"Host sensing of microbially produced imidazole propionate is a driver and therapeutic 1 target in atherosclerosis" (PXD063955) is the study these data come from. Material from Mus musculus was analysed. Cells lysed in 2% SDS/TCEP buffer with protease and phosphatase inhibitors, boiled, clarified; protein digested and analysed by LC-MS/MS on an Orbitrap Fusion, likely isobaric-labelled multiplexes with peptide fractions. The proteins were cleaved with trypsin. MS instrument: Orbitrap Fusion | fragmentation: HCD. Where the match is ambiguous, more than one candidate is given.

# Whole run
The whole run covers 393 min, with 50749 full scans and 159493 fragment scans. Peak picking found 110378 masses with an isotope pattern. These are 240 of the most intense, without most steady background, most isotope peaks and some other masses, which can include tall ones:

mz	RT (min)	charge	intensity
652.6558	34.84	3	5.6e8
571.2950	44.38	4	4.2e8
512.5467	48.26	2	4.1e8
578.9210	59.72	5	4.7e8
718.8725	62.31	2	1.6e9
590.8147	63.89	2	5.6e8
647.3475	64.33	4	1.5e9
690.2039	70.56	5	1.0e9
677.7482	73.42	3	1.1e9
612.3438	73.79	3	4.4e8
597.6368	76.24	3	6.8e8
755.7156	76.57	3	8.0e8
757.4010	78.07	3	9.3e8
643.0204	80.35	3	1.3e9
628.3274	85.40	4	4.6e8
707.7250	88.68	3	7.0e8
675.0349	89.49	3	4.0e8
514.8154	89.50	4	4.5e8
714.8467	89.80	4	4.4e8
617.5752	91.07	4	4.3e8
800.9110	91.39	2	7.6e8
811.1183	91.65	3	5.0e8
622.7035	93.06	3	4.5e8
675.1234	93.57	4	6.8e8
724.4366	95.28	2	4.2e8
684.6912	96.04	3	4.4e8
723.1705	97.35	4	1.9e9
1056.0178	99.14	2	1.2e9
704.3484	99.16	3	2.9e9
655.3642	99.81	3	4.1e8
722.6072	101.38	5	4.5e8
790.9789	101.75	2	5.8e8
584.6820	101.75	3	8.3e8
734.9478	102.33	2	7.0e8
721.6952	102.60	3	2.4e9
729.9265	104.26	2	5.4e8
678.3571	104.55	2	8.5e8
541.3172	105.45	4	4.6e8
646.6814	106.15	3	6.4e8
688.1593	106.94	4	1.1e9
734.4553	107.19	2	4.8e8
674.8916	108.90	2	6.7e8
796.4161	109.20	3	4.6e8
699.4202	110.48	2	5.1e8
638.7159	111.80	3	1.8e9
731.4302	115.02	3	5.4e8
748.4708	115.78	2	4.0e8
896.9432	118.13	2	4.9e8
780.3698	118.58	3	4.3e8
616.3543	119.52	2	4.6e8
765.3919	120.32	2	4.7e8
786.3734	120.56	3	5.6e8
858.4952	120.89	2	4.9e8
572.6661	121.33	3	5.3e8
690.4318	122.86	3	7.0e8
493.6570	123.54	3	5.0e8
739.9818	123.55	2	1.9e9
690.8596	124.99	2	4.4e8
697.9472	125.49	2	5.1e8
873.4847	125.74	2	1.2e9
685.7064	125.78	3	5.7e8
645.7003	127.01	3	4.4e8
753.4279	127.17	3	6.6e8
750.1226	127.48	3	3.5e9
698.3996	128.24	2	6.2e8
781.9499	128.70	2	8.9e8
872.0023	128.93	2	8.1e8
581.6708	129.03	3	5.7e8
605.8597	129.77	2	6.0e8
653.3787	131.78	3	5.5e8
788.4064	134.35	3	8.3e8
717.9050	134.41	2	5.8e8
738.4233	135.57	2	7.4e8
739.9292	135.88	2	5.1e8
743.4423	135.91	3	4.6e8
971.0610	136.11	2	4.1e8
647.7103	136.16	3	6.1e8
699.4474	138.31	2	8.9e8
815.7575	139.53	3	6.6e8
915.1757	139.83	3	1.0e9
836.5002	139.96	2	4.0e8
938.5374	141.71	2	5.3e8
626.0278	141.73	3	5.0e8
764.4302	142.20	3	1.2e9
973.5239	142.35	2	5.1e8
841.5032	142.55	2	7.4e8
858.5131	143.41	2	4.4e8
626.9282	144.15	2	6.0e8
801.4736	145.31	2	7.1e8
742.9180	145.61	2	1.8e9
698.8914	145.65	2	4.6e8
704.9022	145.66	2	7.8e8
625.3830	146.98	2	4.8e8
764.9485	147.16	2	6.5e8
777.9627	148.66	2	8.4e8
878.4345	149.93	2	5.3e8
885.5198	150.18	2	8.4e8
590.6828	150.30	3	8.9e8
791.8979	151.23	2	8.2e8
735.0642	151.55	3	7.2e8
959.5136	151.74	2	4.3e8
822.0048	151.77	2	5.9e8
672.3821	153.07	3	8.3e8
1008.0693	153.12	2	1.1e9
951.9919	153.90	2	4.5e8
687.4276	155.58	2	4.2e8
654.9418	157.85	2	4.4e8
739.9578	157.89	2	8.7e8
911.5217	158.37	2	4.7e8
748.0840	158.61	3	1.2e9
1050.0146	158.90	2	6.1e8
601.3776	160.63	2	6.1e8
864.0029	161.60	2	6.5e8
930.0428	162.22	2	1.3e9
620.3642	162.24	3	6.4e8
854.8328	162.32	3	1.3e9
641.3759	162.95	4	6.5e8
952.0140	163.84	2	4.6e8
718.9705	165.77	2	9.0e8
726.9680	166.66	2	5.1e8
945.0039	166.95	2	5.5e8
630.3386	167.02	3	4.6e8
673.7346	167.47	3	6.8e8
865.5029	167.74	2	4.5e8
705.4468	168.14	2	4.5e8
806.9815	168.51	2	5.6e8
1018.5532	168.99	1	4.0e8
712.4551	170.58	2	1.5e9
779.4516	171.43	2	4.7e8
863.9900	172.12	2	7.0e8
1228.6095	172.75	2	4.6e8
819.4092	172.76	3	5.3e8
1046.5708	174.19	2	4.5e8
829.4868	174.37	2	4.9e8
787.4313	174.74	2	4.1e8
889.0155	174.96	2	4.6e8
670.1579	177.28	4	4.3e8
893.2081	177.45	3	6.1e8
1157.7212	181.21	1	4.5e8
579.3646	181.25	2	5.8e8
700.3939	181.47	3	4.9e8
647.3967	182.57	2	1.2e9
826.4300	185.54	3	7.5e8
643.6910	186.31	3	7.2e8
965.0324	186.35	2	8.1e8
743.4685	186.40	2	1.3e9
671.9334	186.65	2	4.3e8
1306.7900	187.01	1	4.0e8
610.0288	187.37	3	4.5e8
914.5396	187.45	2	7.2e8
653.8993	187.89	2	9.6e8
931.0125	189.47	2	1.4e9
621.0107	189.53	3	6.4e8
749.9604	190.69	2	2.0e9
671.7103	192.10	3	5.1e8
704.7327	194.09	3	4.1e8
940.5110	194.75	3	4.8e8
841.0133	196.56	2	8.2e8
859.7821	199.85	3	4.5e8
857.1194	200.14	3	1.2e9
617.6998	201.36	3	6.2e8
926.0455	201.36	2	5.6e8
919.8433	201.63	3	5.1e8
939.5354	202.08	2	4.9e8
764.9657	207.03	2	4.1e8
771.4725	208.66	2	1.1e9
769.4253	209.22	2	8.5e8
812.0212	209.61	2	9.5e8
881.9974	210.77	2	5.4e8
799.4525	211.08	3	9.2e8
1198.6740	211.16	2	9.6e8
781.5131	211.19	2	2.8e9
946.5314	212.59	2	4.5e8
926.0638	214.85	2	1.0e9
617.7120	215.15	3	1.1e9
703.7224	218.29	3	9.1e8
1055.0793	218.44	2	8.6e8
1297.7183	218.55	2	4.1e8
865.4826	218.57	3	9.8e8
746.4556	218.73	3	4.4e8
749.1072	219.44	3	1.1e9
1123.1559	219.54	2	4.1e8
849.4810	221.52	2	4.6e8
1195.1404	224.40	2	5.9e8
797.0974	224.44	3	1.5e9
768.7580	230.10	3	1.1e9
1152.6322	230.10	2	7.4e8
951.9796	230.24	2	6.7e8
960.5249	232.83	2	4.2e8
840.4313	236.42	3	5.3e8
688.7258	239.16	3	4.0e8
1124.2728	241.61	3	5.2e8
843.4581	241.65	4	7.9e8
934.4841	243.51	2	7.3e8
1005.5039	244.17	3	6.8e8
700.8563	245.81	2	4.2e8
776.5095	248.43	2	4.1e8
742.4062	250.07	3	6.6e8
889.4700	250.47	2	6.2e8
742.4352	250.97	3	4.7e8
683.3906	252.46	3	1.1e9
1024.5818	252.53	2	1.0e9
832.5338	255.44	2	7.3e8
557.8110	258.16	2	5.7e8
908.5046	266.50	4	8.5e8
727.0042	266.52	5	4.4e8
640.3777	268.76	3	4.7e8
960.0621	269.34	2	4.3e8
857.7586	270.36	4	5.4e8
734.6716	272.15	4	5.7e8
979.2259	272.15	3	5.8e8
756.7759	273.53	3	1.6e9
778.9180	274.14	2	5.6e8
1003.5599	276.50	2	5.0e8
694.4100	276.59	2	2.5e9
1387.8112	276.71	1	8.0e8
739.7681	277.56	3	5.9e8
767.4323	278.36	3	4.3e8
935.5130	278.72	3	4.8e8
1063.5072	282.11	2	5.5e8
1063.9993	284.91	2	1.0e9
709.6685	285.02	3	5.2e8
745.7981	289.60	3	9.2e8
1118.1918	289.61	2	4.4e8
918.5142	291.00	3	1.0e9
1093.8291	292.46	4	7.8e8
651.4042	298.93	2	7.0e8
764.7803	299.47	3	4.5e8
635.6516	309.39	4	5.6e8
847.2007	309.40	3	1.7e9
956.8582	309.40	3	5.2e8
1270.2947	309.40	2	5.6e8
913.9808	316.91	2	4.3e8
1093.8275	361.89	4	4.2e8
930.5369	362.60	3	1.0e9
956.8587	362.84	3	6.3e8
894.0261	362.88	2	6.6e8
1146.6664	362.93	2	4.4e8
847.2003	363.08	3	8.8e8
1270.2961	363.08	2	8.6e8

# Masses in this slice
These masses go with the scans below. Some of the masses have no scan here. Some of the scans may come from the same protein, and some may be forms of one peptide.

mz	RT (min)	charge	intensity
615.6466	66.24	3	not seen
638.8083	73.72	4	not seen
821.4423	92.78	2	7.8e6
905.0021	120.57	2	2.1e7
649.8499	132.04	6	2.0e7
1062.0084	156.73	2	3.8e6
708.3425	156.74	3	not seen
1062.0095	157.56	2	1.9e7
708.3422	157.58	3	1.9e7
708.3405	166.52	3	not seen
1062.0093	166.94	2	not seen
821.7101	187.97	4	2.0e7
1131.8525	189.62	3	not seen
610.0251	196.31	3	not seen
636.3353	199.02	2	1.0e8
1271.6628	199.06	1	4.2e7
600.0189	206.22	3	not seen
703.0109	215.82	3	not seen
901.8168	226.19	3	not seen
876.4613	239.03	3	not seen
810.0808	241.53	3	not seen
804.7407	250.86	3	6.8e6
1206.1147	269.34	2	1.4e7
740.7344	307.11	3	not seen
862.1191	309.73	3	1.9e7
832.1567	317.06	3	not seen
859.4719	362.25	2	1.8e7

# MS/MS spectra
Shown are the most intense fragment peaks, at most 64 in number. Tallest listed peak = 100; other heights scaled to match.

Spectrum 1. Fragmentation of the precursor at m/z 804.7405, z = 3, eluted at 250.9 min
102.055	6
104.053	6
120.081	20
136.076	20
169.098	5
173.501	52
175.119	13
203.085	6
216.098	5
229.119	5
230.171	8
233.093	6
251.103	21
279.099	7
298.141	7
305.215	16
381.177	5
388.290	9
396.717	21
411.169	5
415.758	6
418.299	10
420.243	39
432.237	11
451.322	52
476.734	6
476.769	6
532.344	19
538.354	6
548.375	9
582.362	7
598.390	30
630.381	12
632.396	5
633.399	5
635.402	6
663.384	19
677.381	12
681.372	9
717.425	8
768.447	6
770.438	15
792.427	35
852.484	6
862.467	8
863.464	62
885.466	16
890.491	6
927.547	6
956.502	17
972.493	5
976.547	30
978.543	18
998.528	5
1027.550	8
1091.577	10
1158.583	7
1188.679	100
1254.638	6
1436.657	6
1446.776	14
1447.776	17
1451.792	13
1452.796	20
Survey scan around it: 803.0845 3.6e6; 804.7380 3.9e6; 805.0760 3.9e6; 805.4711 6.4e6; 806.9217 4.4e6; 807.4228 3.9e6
Peptide candidates:
1. (tmtpro)-LNMEAIN(deam)YMAADGDFK(tmtpro): 0.99
Source protein: Galectin-1 (Lgals1, P16045)
Assigned peaks: immonium E = 102.055, immonium M = 104.053, immonium F = 120.081, immonium Y = 136.076, int(MA) = 203.085, int(IN(deam)) = 229.119, int(N(deam)Y-28) = 251.103, int(N(deam)Y) = 279.099, cleaved tag = 305.215, b1 = 418.299, y1 = 451.322, b2 = 532.344, y2 = 598.390, b3 = 663.384, y4 = 770.438, b4 = 792.427, b5 = 863.464, y5 = 885.466, y6 = 956.502, b6 = 976.547, y7 = 1027.550, b7 = 1091.577, y8 = 1158.583, b8 = 1254.638

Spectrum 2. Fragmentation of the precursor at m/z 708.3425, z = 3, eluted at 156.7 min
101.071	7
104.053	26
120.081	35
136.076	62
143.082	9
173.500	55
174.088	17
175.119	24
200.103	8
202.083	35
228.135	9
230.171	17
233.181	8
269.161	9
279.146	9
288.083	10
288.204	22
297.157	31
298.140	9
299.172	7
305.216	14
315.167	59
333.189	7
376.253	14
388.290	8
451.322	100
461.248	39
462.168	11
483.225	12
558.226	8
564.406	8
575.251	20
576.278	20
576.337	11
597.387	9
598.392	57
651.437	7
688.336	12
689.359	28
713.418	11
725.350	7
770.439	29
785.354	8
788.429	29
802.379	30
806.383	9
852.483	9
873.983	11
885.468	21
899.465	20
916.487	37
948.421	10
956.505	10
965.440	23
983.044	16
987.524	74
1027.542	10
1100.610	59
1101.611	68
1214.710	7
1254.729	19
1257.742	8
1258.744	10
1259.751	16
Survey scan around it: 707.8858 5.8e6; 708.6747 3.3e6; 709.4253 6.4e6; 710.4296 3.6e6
Compared with scan 1, this peptide measures about 289.19 Da lighter. Shared peaks include scan 1's y1, y2, y4, y5, y6 and y7. Moved by the same mass: that scan's b7 to 802.379, b8 to 965.440.
Peptide candidates:
1. LNM(ox)EAINYMAADGDFK(tmtpro): 0.99
Source protein: Galectin-1 (Lgals1, P16045)
Assigned peaks: immonium M = 104.053, immonium F = 120.081, immonium Y = 136.076, b2 = 228.135, int(DGD) = 288.083, int(AIN) = 299.172, cleaved tag = 305.216, y1 = 451.322, int(NM(ox)EA) = 462.168, b5-17 = 558.226, b5 = 575.251, y2 = 598.392, b6 = 688.336, y3 = 713.418, y4 = 770.439, b7-17 = 785.354, b7 = 802.379, y5 = 885.468, b8-17 = 948.421, y6 = 956.505, b8 = 965.440, y7 = 1027.542

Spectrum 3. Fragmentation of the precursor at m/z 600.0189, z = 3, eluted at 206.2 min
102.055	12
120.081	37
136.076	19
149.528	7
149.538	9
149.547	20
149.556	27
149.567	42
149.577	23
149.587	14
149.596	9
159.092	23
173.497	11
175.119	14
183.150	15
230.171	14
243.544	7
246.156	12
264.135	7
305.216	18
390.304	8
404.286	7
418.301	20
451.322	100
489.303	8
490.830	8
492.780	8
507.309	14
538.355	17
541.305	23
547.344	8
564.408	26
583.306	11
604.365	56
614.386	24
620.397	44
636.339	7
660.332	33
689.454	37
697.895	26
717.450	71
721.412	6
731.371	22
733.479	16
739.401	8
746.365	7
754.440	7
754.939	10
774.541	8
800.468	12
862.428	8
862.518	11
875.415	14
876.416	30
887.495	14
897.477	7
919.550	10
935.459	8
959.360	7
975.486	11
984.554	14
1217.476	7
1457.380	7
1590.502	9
Peptide candidates:
1. (tmtpro)-IEGLPPSWYK(tmtpro): 0.99
Source protein: Polyglutamine-binding protein 1 (Pqbp1, Q91VJ5)
Assigned peaks: immonium E = 102.055, immonium Y = 136.076, immonium W = 159.092, cleaved tag = 305.216, a1 = 390.304, b1 = 418.301, y1 = 451.322, y5^2 = 492.780, y6^2 = 541.305, b2 = 547.344, b3 = 604.365, y2 = 614.386, a4 = 689.454, b4 = 717.450, y3 = 800.468, y4 = 887.495, y5 = 984.554

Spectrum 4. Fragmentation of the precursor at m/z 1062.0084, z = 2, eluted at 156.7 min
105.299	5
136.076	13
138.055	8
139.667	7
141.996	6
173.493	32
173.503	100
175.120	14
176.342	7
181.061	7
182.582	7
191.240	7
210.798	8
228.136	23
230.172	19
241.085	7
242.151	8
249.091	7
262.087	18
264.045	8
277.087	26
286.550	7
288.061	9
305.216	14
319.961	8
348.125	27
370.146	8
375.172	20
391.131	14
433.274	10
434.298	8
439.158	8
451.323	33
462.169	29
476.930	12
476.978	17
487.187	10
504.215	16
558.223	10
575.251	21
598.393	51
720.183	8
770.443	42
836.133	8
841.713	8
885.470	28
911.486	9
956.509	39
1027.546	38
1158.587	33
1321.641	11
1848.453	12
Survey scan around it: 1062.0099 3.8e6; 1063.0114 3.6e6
Same neutral mass as scan 2, in a different charge state and at about the same time. Recurring here: that scan's b2, b5, y1, y2, y4, y5, y6 and y7.
Peptide candidates:
1. LNM(ox)EAINYMAADGDFK(tmtpro): 0.99
Source protein: Galectin-1 (Lgals1, P16045)
Assigned peaks: immonium Y = 136.076, b2 = 228.136, int(M(ox)E-28) = 249.091, int(NM(ox)) = 262.087, int(M(ox)E) = 277.087, cleaved tag = 305.216, int(M(ox)EA) = 348.125, b3 = 375.172, int(NM(ox)E) = 391.131, y1-17 = 434.298, y1 = 451.323, int(NM(ox)EA) = 462.169, b4-17 = 487.187, b4 = 504.215, b5-17 = 558.223, b5 = 575.251, y2 = 598.393, y4 = 770.443, y5 = 885.470, y6 = 956.509, y7 = 1027.546, y8 = 1158.587, y9 = 1321.641

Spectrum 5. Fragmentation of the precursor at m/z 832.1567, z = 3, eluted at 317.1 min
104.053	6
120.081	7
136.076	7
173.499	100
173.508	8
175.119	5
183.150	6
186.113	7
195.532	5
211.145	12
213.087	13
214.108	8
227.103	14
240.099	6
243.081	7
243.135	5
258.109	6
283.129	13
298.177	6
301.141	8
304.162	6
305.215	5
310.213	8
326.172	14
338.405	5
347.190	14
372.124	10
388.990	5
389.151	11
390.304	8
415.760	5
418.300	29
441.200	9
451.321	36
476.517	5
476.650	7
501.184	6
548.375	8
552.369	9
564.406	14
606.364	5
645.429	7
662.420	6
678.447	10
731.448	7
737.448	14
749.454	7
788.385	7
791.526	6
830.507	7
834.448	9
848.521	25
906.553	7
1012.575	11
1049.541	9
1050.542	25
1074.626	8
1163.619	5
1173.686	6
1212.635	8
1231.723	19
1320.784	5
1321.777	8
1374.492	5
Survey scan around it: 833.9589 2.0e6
Peptide candidates:
1. (tmtpro)-IPFSVPEVPLVFQGQTK(tmtpro): 0.99
Source protein: Interferon-induced 35 kDa protein homolog (Ifi35, Q9D8C4)
Assigned peaks: immonium F = 120.081, cleaved tag = 305.215, int(VPL) = 310.213, int(VPE) = 326.172, a1 = 390.304, b1 = 418.300, y1 = 451.321, y2 = 552.369, b3 = 662.420, b4-18 = 731.448, y4 = 737.448, b4 = 749.454, b5-18 = 830.507, b5 = 848.521, y6 = 1012.575, b7 = 1074.626, b8 = 1173.686, y9 = 1321.777

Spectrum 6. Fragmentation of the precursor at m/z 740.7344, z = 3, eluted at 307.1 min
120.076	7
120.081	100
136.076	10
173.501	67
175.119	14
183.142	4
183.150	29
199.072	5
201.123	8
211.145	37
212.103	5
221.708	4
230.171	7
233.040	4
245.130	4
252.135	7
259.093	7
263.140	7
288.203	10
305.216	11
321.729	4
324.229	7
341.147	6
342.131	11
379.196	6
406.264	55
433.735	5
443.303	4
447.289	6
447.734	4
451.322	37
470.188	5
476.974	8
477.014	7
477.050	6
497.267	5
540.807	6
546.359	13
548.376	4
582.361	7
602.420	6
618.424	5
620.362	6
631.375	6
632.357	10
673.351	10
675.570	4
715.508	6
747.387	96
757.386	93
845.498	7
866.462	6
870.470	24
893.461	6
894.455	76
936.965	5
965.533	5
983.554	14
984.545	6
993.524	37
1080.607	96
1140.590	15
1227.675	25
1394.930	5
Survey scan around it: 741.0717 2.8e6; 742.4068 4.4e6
Peptide candidates:
1. (tmtpro)-TPEDFVFPLLPNEELR: 0.99
Source protein: E3 ubiquitin-protein ligase ARIH2 (Arih2, Q9Z1K6)
Assigned peaks: immonium F = 120.081, y1 = 175.119, int(PL-28) = 183.150, int(PL) = 211.145, int(PN) = 212.103, int(FP) = 245.130, int(EE) = 259.093, y2 = 288.203, cleaved tag = 305.216, int(PLL) = 324.229, int(PNE) = 341.147, int(PED) = 342.131, y6^2 = 379.196, b1 = 406.264, int(PNEE) = 470.188, y9^2 = 540.807, b3 = 632.357, b4 = 747.387, y6 = 757.386, a5 = 866.462, y7 = 870.470, b5 = 894.455, a6 = 965.533, y8 = 983.554, b6 = 993.524, y9 = 1080.607, b7 = 1140.590, y10 = 1227.675

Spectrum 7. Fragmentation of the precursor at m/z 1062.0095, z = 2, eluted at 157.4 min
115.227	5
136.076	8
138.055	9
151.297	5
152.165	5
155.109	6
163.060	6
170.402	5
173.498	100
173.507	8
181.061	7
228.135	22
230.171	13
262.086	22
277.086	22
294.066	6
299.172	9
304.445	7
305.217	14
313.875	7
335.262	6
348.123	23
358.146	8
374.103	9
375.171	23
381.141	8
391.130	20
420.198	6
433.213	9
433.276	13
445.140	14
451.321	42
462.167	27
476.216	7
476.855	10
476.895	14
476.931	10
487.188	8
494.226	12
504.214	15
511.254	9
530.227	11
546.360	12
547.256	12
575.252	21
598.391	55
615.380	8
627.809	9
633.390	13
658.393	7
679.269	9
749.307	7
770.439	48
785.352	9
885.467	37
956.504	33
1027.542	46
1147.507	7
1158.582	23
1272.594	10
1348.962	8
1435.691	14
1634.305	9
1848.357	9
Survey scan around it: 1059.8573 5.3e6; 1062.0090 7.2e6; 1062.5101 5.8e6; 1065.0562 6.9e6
Same neutral mass as scan 2, in a different charge state. Recurring here: that scan's b2, b5, y1, y2, y4, y5, y6 and y7.
Peptide candidates:
1. LNM(ox)EAINYMAADGDFK(tmtpro): 0.99
Source protein: Galectin-1 (Lgals1, P16045)
Assigned peaks: immonium Y = 136.076, b2 = 228.135, int(NM(ox)) = 262.086, int(M(ox)E) = 277.086, int(AIN) = 299.172, cleaved tag = 305.217, int(M(ox)EA) = 348.123, b3-17 = 358.146, b3 = 375.171, int(NM(ox)E) = 391.130, y1 = 451.321, int(NM(ox)EA) = 462.167, a4 = 476.216, b4-17 = 487.188, b4 = 504.214, b5-64 = 511.254, a5 = 547.256, b5 = 575.252, y2 = 598.391, y4 = 770.439, b7-17 = 785.352, y5 = 885.467, y6 = 956.504, y7 = 1027.542, y8 = 1158.582, y10 = 1435.691

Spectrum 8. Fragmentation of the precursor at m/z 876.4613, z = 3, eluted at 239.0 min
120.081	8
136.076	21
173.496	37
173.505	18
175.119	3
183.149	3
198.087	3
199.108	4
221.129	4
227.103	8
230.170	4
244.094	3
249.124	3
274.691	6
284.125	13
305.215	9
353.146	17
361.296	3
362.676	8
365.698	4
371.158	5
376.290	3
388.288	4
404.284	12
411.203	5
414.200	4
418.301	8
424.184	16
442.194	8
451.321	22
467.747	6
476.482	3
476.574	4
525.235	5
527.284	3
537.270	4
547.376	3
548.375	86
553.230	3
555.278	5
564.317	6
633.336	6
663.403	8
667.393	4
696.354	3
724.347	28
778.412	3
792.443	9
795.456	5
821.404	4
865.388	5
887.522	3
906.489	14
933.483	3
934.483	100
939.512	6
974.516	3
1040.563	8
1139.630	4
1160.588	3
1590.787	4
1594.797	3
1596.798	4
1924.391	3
Peptide candidates:
1. (tmtpro)-VC(cam)C(cam)PLPEGSALVTFEDPK(tmtpro): 0.99
Source protein: Interferon-induced 35 kDa protein homolog (Ifi35, Q9D8C4)
Assigned peaks: immonium F = 120.081, int(PE-28) = 199.108, int(TF-28) = 221.129, int(PE) = 227.103, int(TF) = 249.124, y2^2 = 274.691, int(PEG) = 284.125, cleaved tag = 305.215, int(PEGS) = 371.158, a1 = 376.290, b1 = 404.284, int(PEGSA) = 442.194, y1 = 451.321, y2 = 548.375, int(PEGSAL) = 555.278, b2 = 564.317, y3 = 663.403, a3 = 696.354, b3 = 724.347, y4 = 792.443, b4 = 821.404, a5 = 906.489, b5 = 934.483, y5 = 939.512, y6 = 1040.563, y7 = 1139.630, b7 = 1160.588

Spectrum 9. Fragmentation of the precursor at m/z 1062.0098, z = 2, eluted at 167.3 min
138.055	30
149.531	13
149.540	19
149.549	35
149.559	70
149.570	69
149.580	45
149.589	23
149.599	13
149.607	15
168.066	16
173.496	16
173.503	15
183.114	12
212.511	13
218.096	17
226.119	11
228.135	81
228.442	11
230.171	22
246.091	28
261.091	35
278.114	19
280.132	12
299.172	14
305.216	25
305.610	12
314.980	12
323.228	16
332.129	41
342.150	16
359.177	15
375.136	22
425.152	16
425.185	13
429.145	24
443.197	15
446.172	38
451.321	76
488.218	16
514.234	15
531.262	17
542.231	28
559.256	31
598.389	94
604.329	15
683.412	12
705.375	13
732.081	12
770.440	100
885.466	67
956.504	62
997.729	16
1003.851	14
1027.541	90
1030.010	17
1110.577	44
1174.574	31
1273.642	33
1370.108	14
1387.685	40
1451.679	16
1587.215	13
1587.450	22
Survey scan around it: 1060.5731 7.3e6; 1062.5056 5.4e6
Same precursor as scan 7, but 10 min later. A modification may sit on another residue here, which would move the fragments between the two sites. The peaks in common include scan 7's b2, y1, y2, y4, y5, y6 and y7.
Peptide candidates:
1. LNMEAINYM(ox)AADGDFK(tmtpro): 0.99
Source protein: Galectin-1 (Lgals1, P16045)
Assigned peaks: b2 = 228.135, int(AIN) = 299.172, cleaved tag = 305.216, int(MEA) = 332.129, b3-17 = 342.150, b3 = 359.177, int(NME) = 375.136, int(NYM(ox)) = 425.152, int(NMEA) = 446.172, y1 = 451.321, b4 = 488.218, a5 = 531.262, b5-17 = 542.231, b5 = 559.256, y2 = 598.389, y4 = 770.440, y5 = 885.466, y6 = 956.504, y7 = 1027.541, parent-64^2 = 1030.010, y8-64 = 1110.577, y8 = 1174.574, y9-64 = 1273.642, y10-64 = 1387.685, y10 = 1451.679

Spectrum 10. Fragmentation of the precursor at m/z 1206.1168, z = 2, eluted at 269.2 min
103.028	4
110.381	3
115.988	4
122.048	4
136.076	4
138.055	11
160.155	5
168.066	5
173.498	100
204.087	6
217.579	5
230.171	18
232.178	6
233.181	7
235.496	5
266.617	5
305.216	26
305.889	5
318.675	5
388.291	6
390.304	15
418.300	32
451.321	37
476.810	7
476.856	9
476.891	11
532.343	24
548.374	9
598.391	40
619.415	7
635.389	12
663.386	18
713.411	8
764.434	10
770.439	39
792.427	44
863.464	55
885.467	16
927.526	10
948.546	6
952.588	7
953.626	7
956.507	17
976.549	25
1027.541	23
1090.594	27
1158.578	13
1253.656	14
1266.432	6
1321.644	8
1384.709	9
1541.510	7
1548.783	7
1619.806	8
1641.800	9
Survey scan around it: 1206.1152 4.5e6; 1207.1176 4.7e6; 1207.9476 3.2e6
Relative to scan 1, this peptide measures about 0.98 Da lighter. Recurring here: that scan's b6, y1, y2, y4, y5, y6, y7 and y8. Moved by the same mass: scan 1's b7 to 1090.594, b8 to 1253.656.
Peptide candidates:
1. (tmtpro)-LNMEAINYMAADGDFK(tmtpro): 0.99
Source protein: Galectin-1 (Lgals1, P16045)
Assigned peaks: immonium Y = 136.076, cleaved tag = 305.216, a1 = 390.304, b1 = 418.300, y1 = 451.321, b2 = 532.343, y2 = 598.391, a3 = 635.389, b3 = 663.386, y3 = 713.411, a4 = 764.434, y4 = 770.439, b4 = 792.427, b5 = 863.464, y5 = 885.467, y6 = 956.507, b6 = 976.549, y7 = 1027.541, b7 = 1090.594, y8 = 1158.578, b8 = 1253.656, y9 = 1321.644, b9 = 1384.709, y11 = 1548.783, y12 = 1619.806, b12 = 1641.800

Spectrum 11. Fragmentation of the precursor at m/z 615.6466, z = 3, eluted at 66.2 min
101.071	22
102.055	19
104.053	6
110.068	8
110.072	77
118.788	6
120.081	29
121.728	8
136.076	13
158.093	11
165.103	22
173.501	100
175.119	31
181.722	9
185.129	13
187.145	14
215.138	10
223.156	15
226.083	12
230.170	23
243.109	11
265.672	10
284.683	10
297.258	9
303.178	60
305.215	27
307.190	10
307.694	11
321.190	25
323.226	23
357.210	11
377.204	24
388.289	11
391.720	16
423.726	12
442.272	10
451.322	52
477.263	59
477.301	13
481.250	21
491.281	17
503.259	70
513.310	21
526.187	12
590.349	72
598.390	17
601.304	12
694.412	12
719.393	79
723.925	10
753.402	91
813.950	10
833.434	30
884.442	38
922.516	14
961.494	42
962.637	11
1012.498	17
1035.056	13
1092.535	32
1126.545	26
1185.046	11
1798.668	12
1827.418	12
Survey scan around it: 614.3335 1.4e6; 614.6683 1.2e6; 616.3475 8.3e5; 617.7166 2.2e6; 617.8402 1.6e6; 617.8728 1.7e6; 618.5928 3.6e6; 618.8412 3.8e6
Peptide candidates:
1. (tmtpro)-GDLENQMHIAEQR: 0.99
Source protein: E3 ubiquitin-protein ligase ARIH2 (Arih2, Q9Z1K6)
Assigned peaks: immonium Q = 101.071, immonium E = 102.055, immonium M = 104.053, immonium H = 110.072, y1-17 = 158.093, y1 = 175.119, int(IA) = 185.129, int(NQ) = 243.109, y2 = 303.178, cleaved tag = 305.215, y6^2 = 377.204, b2 = 477.263, y4 = 503.259, b3 = 590.349, b4 = 719.393, y6 = 753.402, b5 = 833.434, y7 = 884.442, b6 = 961.494, y8 = 1012.498, b7 = 1092.535, y9 = 1126.545

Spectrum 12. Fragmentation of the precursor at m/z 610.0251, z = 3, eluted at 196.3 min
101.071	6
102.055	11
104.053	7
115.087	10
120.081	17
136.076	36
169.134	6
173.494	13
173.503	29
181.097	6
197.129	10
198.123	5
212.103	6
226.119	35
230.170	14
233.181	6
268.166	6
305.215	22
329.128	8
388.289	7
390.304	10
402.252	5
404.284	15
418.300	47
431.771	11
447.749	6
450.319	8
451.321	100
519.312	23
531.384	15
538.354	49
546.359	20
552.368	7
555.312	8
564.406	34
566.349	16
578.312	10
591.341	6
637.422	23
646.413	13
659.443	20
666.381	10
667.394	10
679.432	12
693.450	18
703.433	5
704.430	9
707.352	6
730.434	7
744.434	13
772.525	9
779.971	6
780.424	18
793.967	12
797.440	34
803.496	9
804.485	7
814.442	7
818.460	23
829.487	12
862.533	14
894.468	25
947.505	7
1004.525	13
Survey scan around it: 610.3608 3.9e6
Peptide candidates:
1. (tmtpro)-VDFNNLQELK(tmtpro): 0.90
Source protein: Protein arginine N-methyltransferase 9 (Prmt9, Q3U3W5)
Assigned peaks: immonium Q = 101.071, immonium E = 102.055, immonium F = 120.081, cleaved tag = 305.215, y4-18^2 = 402.252, b1 = 404.284, y1 = 451.321, b2 = 519.312, y2 = 564.406, b3 = 666.381, y3 = 693.450, b4 = 780.424, y4-18 = 803.496, y4-17 = 804.485, b5 = 894.468

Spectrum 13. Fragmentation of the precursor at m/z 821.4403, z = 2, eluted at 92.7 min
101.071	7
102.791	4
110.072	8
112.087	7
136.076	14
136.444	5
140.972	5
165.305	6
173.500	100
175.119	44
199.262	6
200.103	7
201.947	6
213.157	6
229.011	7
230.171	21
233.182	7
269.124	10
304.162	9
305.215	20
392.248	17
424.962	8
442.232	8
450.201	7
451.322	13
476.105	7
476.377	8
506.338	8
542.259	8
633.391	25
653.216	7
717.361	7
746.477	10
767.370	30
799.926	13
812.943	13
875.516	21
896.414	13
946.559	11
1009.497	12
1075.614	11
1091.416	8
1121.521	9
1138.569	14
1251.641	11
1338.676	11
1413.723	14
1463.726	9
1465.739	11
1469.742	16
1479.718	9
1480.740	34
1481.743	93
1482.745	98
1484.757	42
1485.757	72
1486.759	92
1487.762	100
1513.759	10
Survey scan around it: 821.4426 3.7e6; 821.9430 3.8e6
Peptide candidates:
1. (tmtpro)-SLQLEAQTYER: 0.99
Source protein: E3 ubiquitin-protein ligase ARIH2 (Arih2, Q9Z1K6)
Assigned peaks: immonium Q = 101.071, immonium R-17 = 112.087, immonium Y = 136.076, y1 = 175.119, y2 = 304.162, cleaved tag = 305.215, b1 = 392.248, y3-17 = 450.201, b3 = 633.391, b4 = 746.477, y6 = 767.370, b5 = 875.516, y7 = 896.414, b6 = 946.559, y8 = 1009.497

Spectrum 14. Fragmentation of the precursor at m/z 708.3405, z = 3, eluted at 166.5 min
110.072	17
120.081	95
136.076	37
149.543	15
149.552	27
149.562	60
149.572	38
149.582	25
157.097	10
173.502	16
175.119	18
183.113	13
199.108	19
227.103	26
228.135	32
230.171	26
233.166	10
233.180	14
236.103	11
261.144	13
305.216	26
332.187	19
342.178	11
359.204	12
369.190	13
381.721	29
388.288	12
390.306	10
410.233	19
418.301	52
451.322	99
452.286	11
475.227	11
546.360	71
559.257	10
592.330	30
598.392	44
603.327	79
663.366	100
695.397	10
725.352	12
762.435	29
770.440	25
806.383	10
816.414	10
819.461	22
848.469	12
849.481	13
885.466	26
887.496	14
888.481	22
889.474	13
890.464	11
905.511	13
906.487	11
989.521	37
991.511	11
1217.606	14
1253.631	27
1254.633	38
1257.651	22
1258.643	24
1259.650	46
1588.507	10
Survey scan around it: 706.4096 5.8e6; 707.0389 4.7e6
Same neutral mass as scan 4, in a different charge state, but 10 min later. A modification may sit on another residue here, which would move the fragments between the two sites. The peaks in common include that scan's b2, y1, y2, y4 and y5.
Peptide candidates:
1. LNMEAINYM(ox)AADGDFK(tmtpro): 0.85
2. something else: 0.15
Source protein: Galectin-1 (Lgals1, P16045)
Assigned peaks: immonium F = 120.081, immonium Y = 136.076, b2 = 228.135, cleaved tag = 305.216, y1 = 451.322, b5 = 559.257, y2 = 598.392, y4 = 770.440, y5 = 885.466

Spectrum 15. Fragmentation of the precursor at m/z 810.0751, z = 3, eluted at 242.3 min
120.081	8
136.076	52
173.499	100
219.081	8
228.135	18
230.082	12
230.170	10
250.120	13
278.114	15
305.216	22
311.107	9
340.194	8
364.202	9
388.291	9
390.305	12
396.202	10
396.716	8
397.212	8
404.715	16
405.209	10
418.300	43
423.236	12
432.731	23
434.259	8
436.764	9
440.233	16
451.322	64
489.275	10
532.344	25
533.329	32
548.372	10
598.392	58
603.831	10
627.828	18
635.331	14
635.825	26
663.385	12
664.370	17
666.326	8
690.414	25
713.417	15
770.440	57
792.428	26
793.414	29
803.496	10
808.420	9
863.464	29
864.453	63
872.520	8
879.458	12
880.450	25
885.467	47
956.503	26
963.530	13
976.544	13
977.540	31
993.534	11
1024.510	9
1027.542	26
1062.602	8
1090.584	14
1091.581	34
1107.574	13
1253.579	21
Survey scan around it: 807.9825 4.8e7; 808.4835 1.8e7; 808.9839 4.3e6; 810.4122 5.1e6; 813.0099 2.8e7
Relative to scan 1, this peptide measures about 16.00 Da heavier. Shared peaks include scan 1's b1, b7, y1, y2, y4, y5, y6 and y7.
Peptide candidates:
1. (tmtpro)-LN(deam)MEAINYM(ox)AADGDFK(tmtpro): 0.90
Source protein: Galectin-1 (Lgals1, P16045)
Assigned peaks: immonium F = 120.081, immonium Y = 136.076, int(M(ox)A) = 219.081, int(IN) = 228.135, int(NY-28) = 250.120, int(NY) = 278.114, cleaved tag = 305.216, int(YM(ox)) = 311.107, a1 = 390.305, b1 = 418.300, y1 = 451.322, b2 = 533.329, y2 = 598.392, b3 = 664.370, y3 = 713.417, y4 = 770.440, b4 = 793.414, b5 = 864.453, y5 = 885.467, y6 = 956.503, b6 = 977.540, y7 = 1027.542, b7 = 1091.581

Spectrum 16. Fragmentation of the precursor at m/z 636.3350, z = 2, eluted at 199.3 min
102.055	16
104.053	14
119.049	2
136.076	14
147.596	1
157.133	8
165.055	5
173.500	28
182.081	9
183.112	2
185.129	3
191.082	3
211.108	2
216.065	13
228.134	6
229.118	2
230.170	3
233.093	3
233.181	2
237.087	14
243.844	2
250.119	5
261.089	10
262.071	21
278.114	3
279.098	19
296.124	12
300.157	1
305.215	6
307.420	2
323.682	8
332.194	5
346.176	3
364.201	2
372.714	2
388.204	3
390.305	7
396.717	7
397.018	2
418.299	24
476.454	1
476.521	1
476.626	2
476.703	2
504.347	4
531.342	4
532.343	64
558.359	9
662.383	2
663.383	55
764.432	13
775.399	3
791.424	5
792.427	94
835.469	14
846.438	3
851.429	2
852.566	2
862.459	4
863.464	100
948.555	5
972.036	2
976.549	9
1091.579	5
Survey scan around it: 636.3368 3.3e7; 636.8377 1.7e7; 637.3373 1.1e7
Against scan 10, the neutral mass is about 1139.56 Da lighter. The peaks in common include that scan's b1, b2, b3, b4, b5 and b6. Moved by the same mass: scan 10's y9 to 182.081 (y1 here).
Peptide candidates:
1. (tmtpro)-LNMEAINY: 0.99
Source protein: Galectin-1 (Lgals1, P16045)
Assigned peaks: immonium E = 102.055, immonium M = 104.053, immonium Y = 136.076, int(AI-28) = 157.133, y1 = 182.081, int(AI) = 185.129, int(IN) = 228.134, int(ME) = 261.089, y2-18 = 278.114, y2-17 = 279.098, y2 = 296.124, cleaved tag = 305.215, a1 = 390.305, b1 = 418.299, a2 = 504.347, b2 = 532.343, b3 = 663.383, a4 = 764.432, b4-17 = 775.399, b4 = 792.427, a5 = 835.469, b5-17 = 846.438, b5 = 863.464, a6 = 948.555, b6 = 976.549

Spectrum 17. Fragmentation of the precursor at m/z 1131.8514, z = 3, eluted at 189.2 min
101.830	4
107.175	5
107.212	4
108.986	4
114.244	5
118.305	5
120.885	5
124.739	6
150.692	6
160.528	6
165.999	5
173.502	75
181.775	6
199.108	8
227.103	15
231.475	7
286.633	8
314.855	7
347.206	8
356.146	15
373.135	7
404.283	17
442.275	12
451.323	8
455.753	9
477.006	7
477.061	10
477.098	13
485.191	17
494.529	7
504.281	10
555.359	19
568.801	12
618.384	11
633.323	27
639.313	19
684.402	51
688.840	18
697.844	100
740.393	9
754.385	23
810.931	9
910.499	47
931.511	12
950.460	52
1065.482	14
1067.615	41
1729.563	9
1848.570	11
Peptide candidates:
1. (tmtpro)-HLEPEPEEEIIAEDYDDDPVDYEATR: 0.99
Source protein: Polyglutamine-binding protein 1 (Pqbp1, Q91VJ5)
Assigned peaks: int(EP-28) = 199.108, int(EP) = 227.103, y3 = 347.206, int(EPE) = 356.146, b1 = 442.275, b5^2 = 455.753, int(EPEE) = 485.191, b6^2 = 504.281, b2 = 555.359, b7^2 = 568.801, b8^2 = 633.323, y5 = 639.313, b3 = 684.402, b9-18^2 = 688.840, b9^2 = 697.844, b10^2 = 754.385, b11^2 = 810.931, b5 = 910.499, y8 = 950.460, y9 = 1065.482

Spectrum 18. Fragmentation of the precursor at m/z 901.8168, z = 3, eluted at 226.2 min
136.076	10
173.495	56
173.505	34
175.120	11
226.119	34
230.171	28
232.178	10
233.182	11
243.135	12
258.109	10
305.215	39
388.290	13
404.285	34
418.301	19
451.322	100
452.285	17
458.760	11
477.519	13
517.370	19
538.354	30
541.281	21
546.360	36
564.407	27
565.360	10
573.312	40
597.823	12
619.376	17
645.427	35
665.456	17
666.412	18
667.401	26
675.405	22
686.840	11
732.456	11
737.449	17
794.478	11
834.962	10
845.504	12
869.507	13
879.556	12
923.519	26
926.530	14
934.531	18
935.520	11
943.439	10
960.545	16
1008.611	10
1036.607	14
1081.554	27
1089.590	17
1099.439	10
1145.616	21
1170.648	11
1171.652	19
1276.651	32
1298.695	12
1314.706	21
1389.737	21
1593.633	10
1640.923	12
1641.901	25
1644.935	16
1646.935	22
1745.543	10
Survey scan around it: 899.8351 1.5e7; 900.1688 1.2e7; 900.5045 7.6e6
Peptide candidates:
1. (tmtpro)-QIEGLDQGMLPQYC(cam)TTIK(tmtpro): 0.95
Source protein: Kinase D-interacting substrate of 220 kDa (Kidins220, E9Q9B7)
Assigned peaks: immonium Y = 136.076, cleaved tag = 305.215, y1 = 451.322, b2 = 546.360, y2 = 564.407, y3 = 665.456, b3 = 675.405, b5 = 845.504, y5 = 926.530, b6 = 960.545, y6 = 1089.590, b8 = 1145.616, b9 = 1276.651, y8 = 1314.706, b10 = 1389.737

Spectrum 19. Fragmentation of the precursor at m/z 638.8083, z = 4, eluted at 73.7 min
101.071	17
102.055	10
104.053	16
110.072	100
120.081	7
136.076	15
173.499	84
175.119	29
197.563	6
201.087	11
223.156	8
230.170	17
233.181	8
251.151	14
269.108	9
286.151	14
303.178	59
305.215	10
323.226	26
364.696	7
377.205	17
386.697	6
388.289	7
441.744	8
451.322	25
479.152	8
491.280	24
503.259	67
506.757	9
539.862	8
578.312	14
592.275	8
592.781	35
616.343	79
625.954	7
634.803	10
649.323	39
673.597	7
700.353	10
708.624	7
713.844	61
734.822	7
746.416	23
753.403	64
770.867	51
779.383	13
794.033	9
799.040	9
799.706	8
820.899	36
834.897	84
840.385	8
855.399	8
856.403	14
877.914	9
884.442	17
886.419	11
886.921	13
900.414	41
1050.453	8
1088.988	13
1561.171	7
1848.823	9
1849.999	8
Compared with scan 11, this peptide measures about 707.29 Da heavier. Shared peaks include that scan's y1, y2, y4, y6, y6^2 and y7.
Peptide candidates:
1. (tmtpro)-ADSYDRGDLENQMHIAEQR: 0.99
Source protein: E3 ubiquitin-protein ligase ARIH2 (Arih2, Q9Z1K6)
Assigned peaks: immonium Q = 101.071, immonium E = 102.055, immonium M = 104.053, immonium H = 110.072, immonium Y = 136.076, y1 = 175.119, int(AE) = 201.087, int(HI-28) = 223.156, int(HI) = 251.151, int(MH) = 269.108, y2-17 = 286.151, y2 = 303.178, cleaved tag = 305.215, y6^2 = 377.205, b2 = 491.280, y4 = 503.259, b6^2 = 506.757, b3 = 578.312, b8^2 = 592.781, y5 = 616.343, b9^2 = 649.323, b10^2 = 713.844, y6 = 753.403, b11^2 = 770.867, b12^2 = 834.897, b5 = 856.403, y7 = 884.442, b13^2 = 900.414, y18^2 = 1088.988

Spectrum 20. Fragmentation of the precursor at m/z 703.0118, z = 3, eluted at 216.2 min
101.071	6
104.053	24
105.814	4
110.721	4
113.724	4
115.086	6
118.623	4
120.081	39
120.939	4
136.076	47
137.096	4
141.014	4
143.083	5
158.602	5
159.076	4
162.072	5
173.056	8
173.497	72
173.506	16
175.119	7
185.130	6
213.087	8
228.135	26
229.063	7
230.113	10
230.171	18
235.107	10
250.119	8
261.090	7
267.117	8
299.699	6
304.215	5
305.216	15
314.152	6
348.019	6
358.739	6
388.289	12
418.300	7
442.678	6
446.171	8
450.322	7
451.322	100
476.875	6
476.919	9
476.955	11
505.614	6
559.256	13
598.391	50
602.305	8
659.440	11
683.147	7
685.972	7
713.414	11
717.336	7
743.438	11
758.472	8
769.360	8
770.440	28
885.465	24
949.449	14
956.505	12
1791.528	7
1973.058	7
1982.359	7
Relative to scan 10, the neutral mass is about 304.21 Da lighter. Shared peaks include that scan's y1, y2, y3, y4, y5 and y6. Shifted by that mass: scan 10's b2 to 228.135, b5 to 559.256, b8 to 949.449.
Peptide candidates:
1. LNMEAINYMAADGDFK(tmtpro): 0.99
Source protein: Galectin-1 (Lgals1, P16045)
Assigned peaks: immonium M = 104.053, int(AA-28) = 115.086, immonium F = 120.081, immonium Y = 136.076, int(AA) = 143.083, int(DG) = 173.056, int(AI) = 185.130, b2 = 228.135, int(ME) = 261.090, y2^2 = 299.699, cleaved tag = 305.216, int(NMEA) = 446.171, y1 = 451.322, b5 = 559.256, y2 = 598.391, y3 = 713.414, b7-17 = 769.360, y4 = 770.440, y5 = 885.465, b8 = 949.449, y6 = 956.505

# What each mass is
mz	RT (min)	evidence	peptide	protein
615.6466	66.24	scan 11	(tmtpro)-GDLENQMHIAEQR	Arih2
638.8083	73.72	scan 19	(tmtpro)-ADSYDRGDLENQMHIAEQR	Arih2
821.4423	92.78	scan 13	(tmtpro)-SLQLEAQTYER	Arih2
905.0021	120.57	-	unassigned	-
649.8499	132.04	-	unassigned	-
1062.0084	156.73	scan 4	LNM(ox)EAINYMAADGDFK(tmtpro)	Lgals1
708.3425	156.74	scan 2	LNM(ox)EAINYMAADGDFK(tmtpro)	Lgals1
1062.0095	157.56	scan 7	LNM(ox)EAINYMAADGDFK(tmtpro)	Lgals1
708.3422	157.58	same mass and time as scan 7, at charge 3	LNM(ox)EAINYMAADGDFK(tmtpro)	Lgals1
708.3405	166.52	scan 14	LNMEAINYM(ox)AADGDFK(tmtpro)	Lgals1
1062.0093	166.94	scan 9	LNMEAINYM(ox)AADGDFK(tmtpro)	Lgals1
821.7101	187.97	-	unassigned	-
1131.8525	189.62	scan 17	(tmtpro)-HLEPEPEEEIIAEDYDDDPVDYEATR	Pqbp1
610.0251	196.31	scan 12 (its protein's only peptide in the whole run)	(tmtpro)-VDFNNLQELK(tmtpro)	Prmt9 (rests on one peptide)
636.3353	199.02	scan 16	(tmtpro)-LNMEAINY	Lgals1
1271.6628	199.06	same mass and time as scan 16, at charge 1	(tmtpro)-LNMEAINY	Lgals1
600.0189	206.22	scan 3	(tmtpro)-IEGLPPSWYK(tmtpro)	Pqbp1
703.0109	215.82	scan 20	LNMEAINYMAADGDFK(tmtpro)	Lgals1
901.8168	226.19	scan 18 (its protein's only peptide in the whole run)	(tmtpro)-QIEGLDQGMLPQYC(cam)TTIK(tmtpro)	Kidins220 (rests on one peptide)
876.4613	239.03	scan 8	(tmtpro)-VC(cam)C(cam)PLPEGSALVTFEDPK(tmtpro)	Ifi35
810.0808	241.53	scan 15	(tmtpro)-LN(deam)MEAINYM(ox)AADGDFK(tmtpro)	Lgals1
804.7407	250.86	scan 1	(tmtpro)-LNMEAIN(deam)YMAADGDFK(tmtpro)	Lgals1
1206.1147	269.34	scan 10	(tmtpro)-LNMEAINYMAADGDFK(tmtpro)	Lgals1
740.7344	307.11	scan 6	(tmtpro)-TPEDFVFPLLPNEELR	Arih2
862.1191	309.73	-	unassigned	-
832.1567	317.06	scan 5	(tmtpro)-IPFSVPEVPLVFQGQTK(tmtpro)	Ifi35
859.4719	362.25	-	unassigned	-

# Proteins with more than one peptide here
- Scans 1, 2, 4, 7, 9, 10, 14, 15, 16 and 20: 2 peptides of Galectin-1 (Lgals1, P16045). These scans cover residues 113-128 of its 135 residues.
- Scans 3 and 17: 2 peptides of Polyglutamine-binding protein 1 (Pqbp1, Q91VJ5). These scans cover residues 19-54 of its 263 residues.
- Scans 5 and 8: 2 peptides of Interferon-induced 35 kDa protein homolog (Ifi35, Q9D8C4). These scans cover residues 41-57 and 72-89 of its 286 residues.
- Scans 6, 11, 13 and 19: 4 peptides of E3 ubiquitin-protein ligase ARIH2 (Arih2, Q9Z1K6). These scans cover residues 191-206, 377-387 and 463-481 of its 492 residues.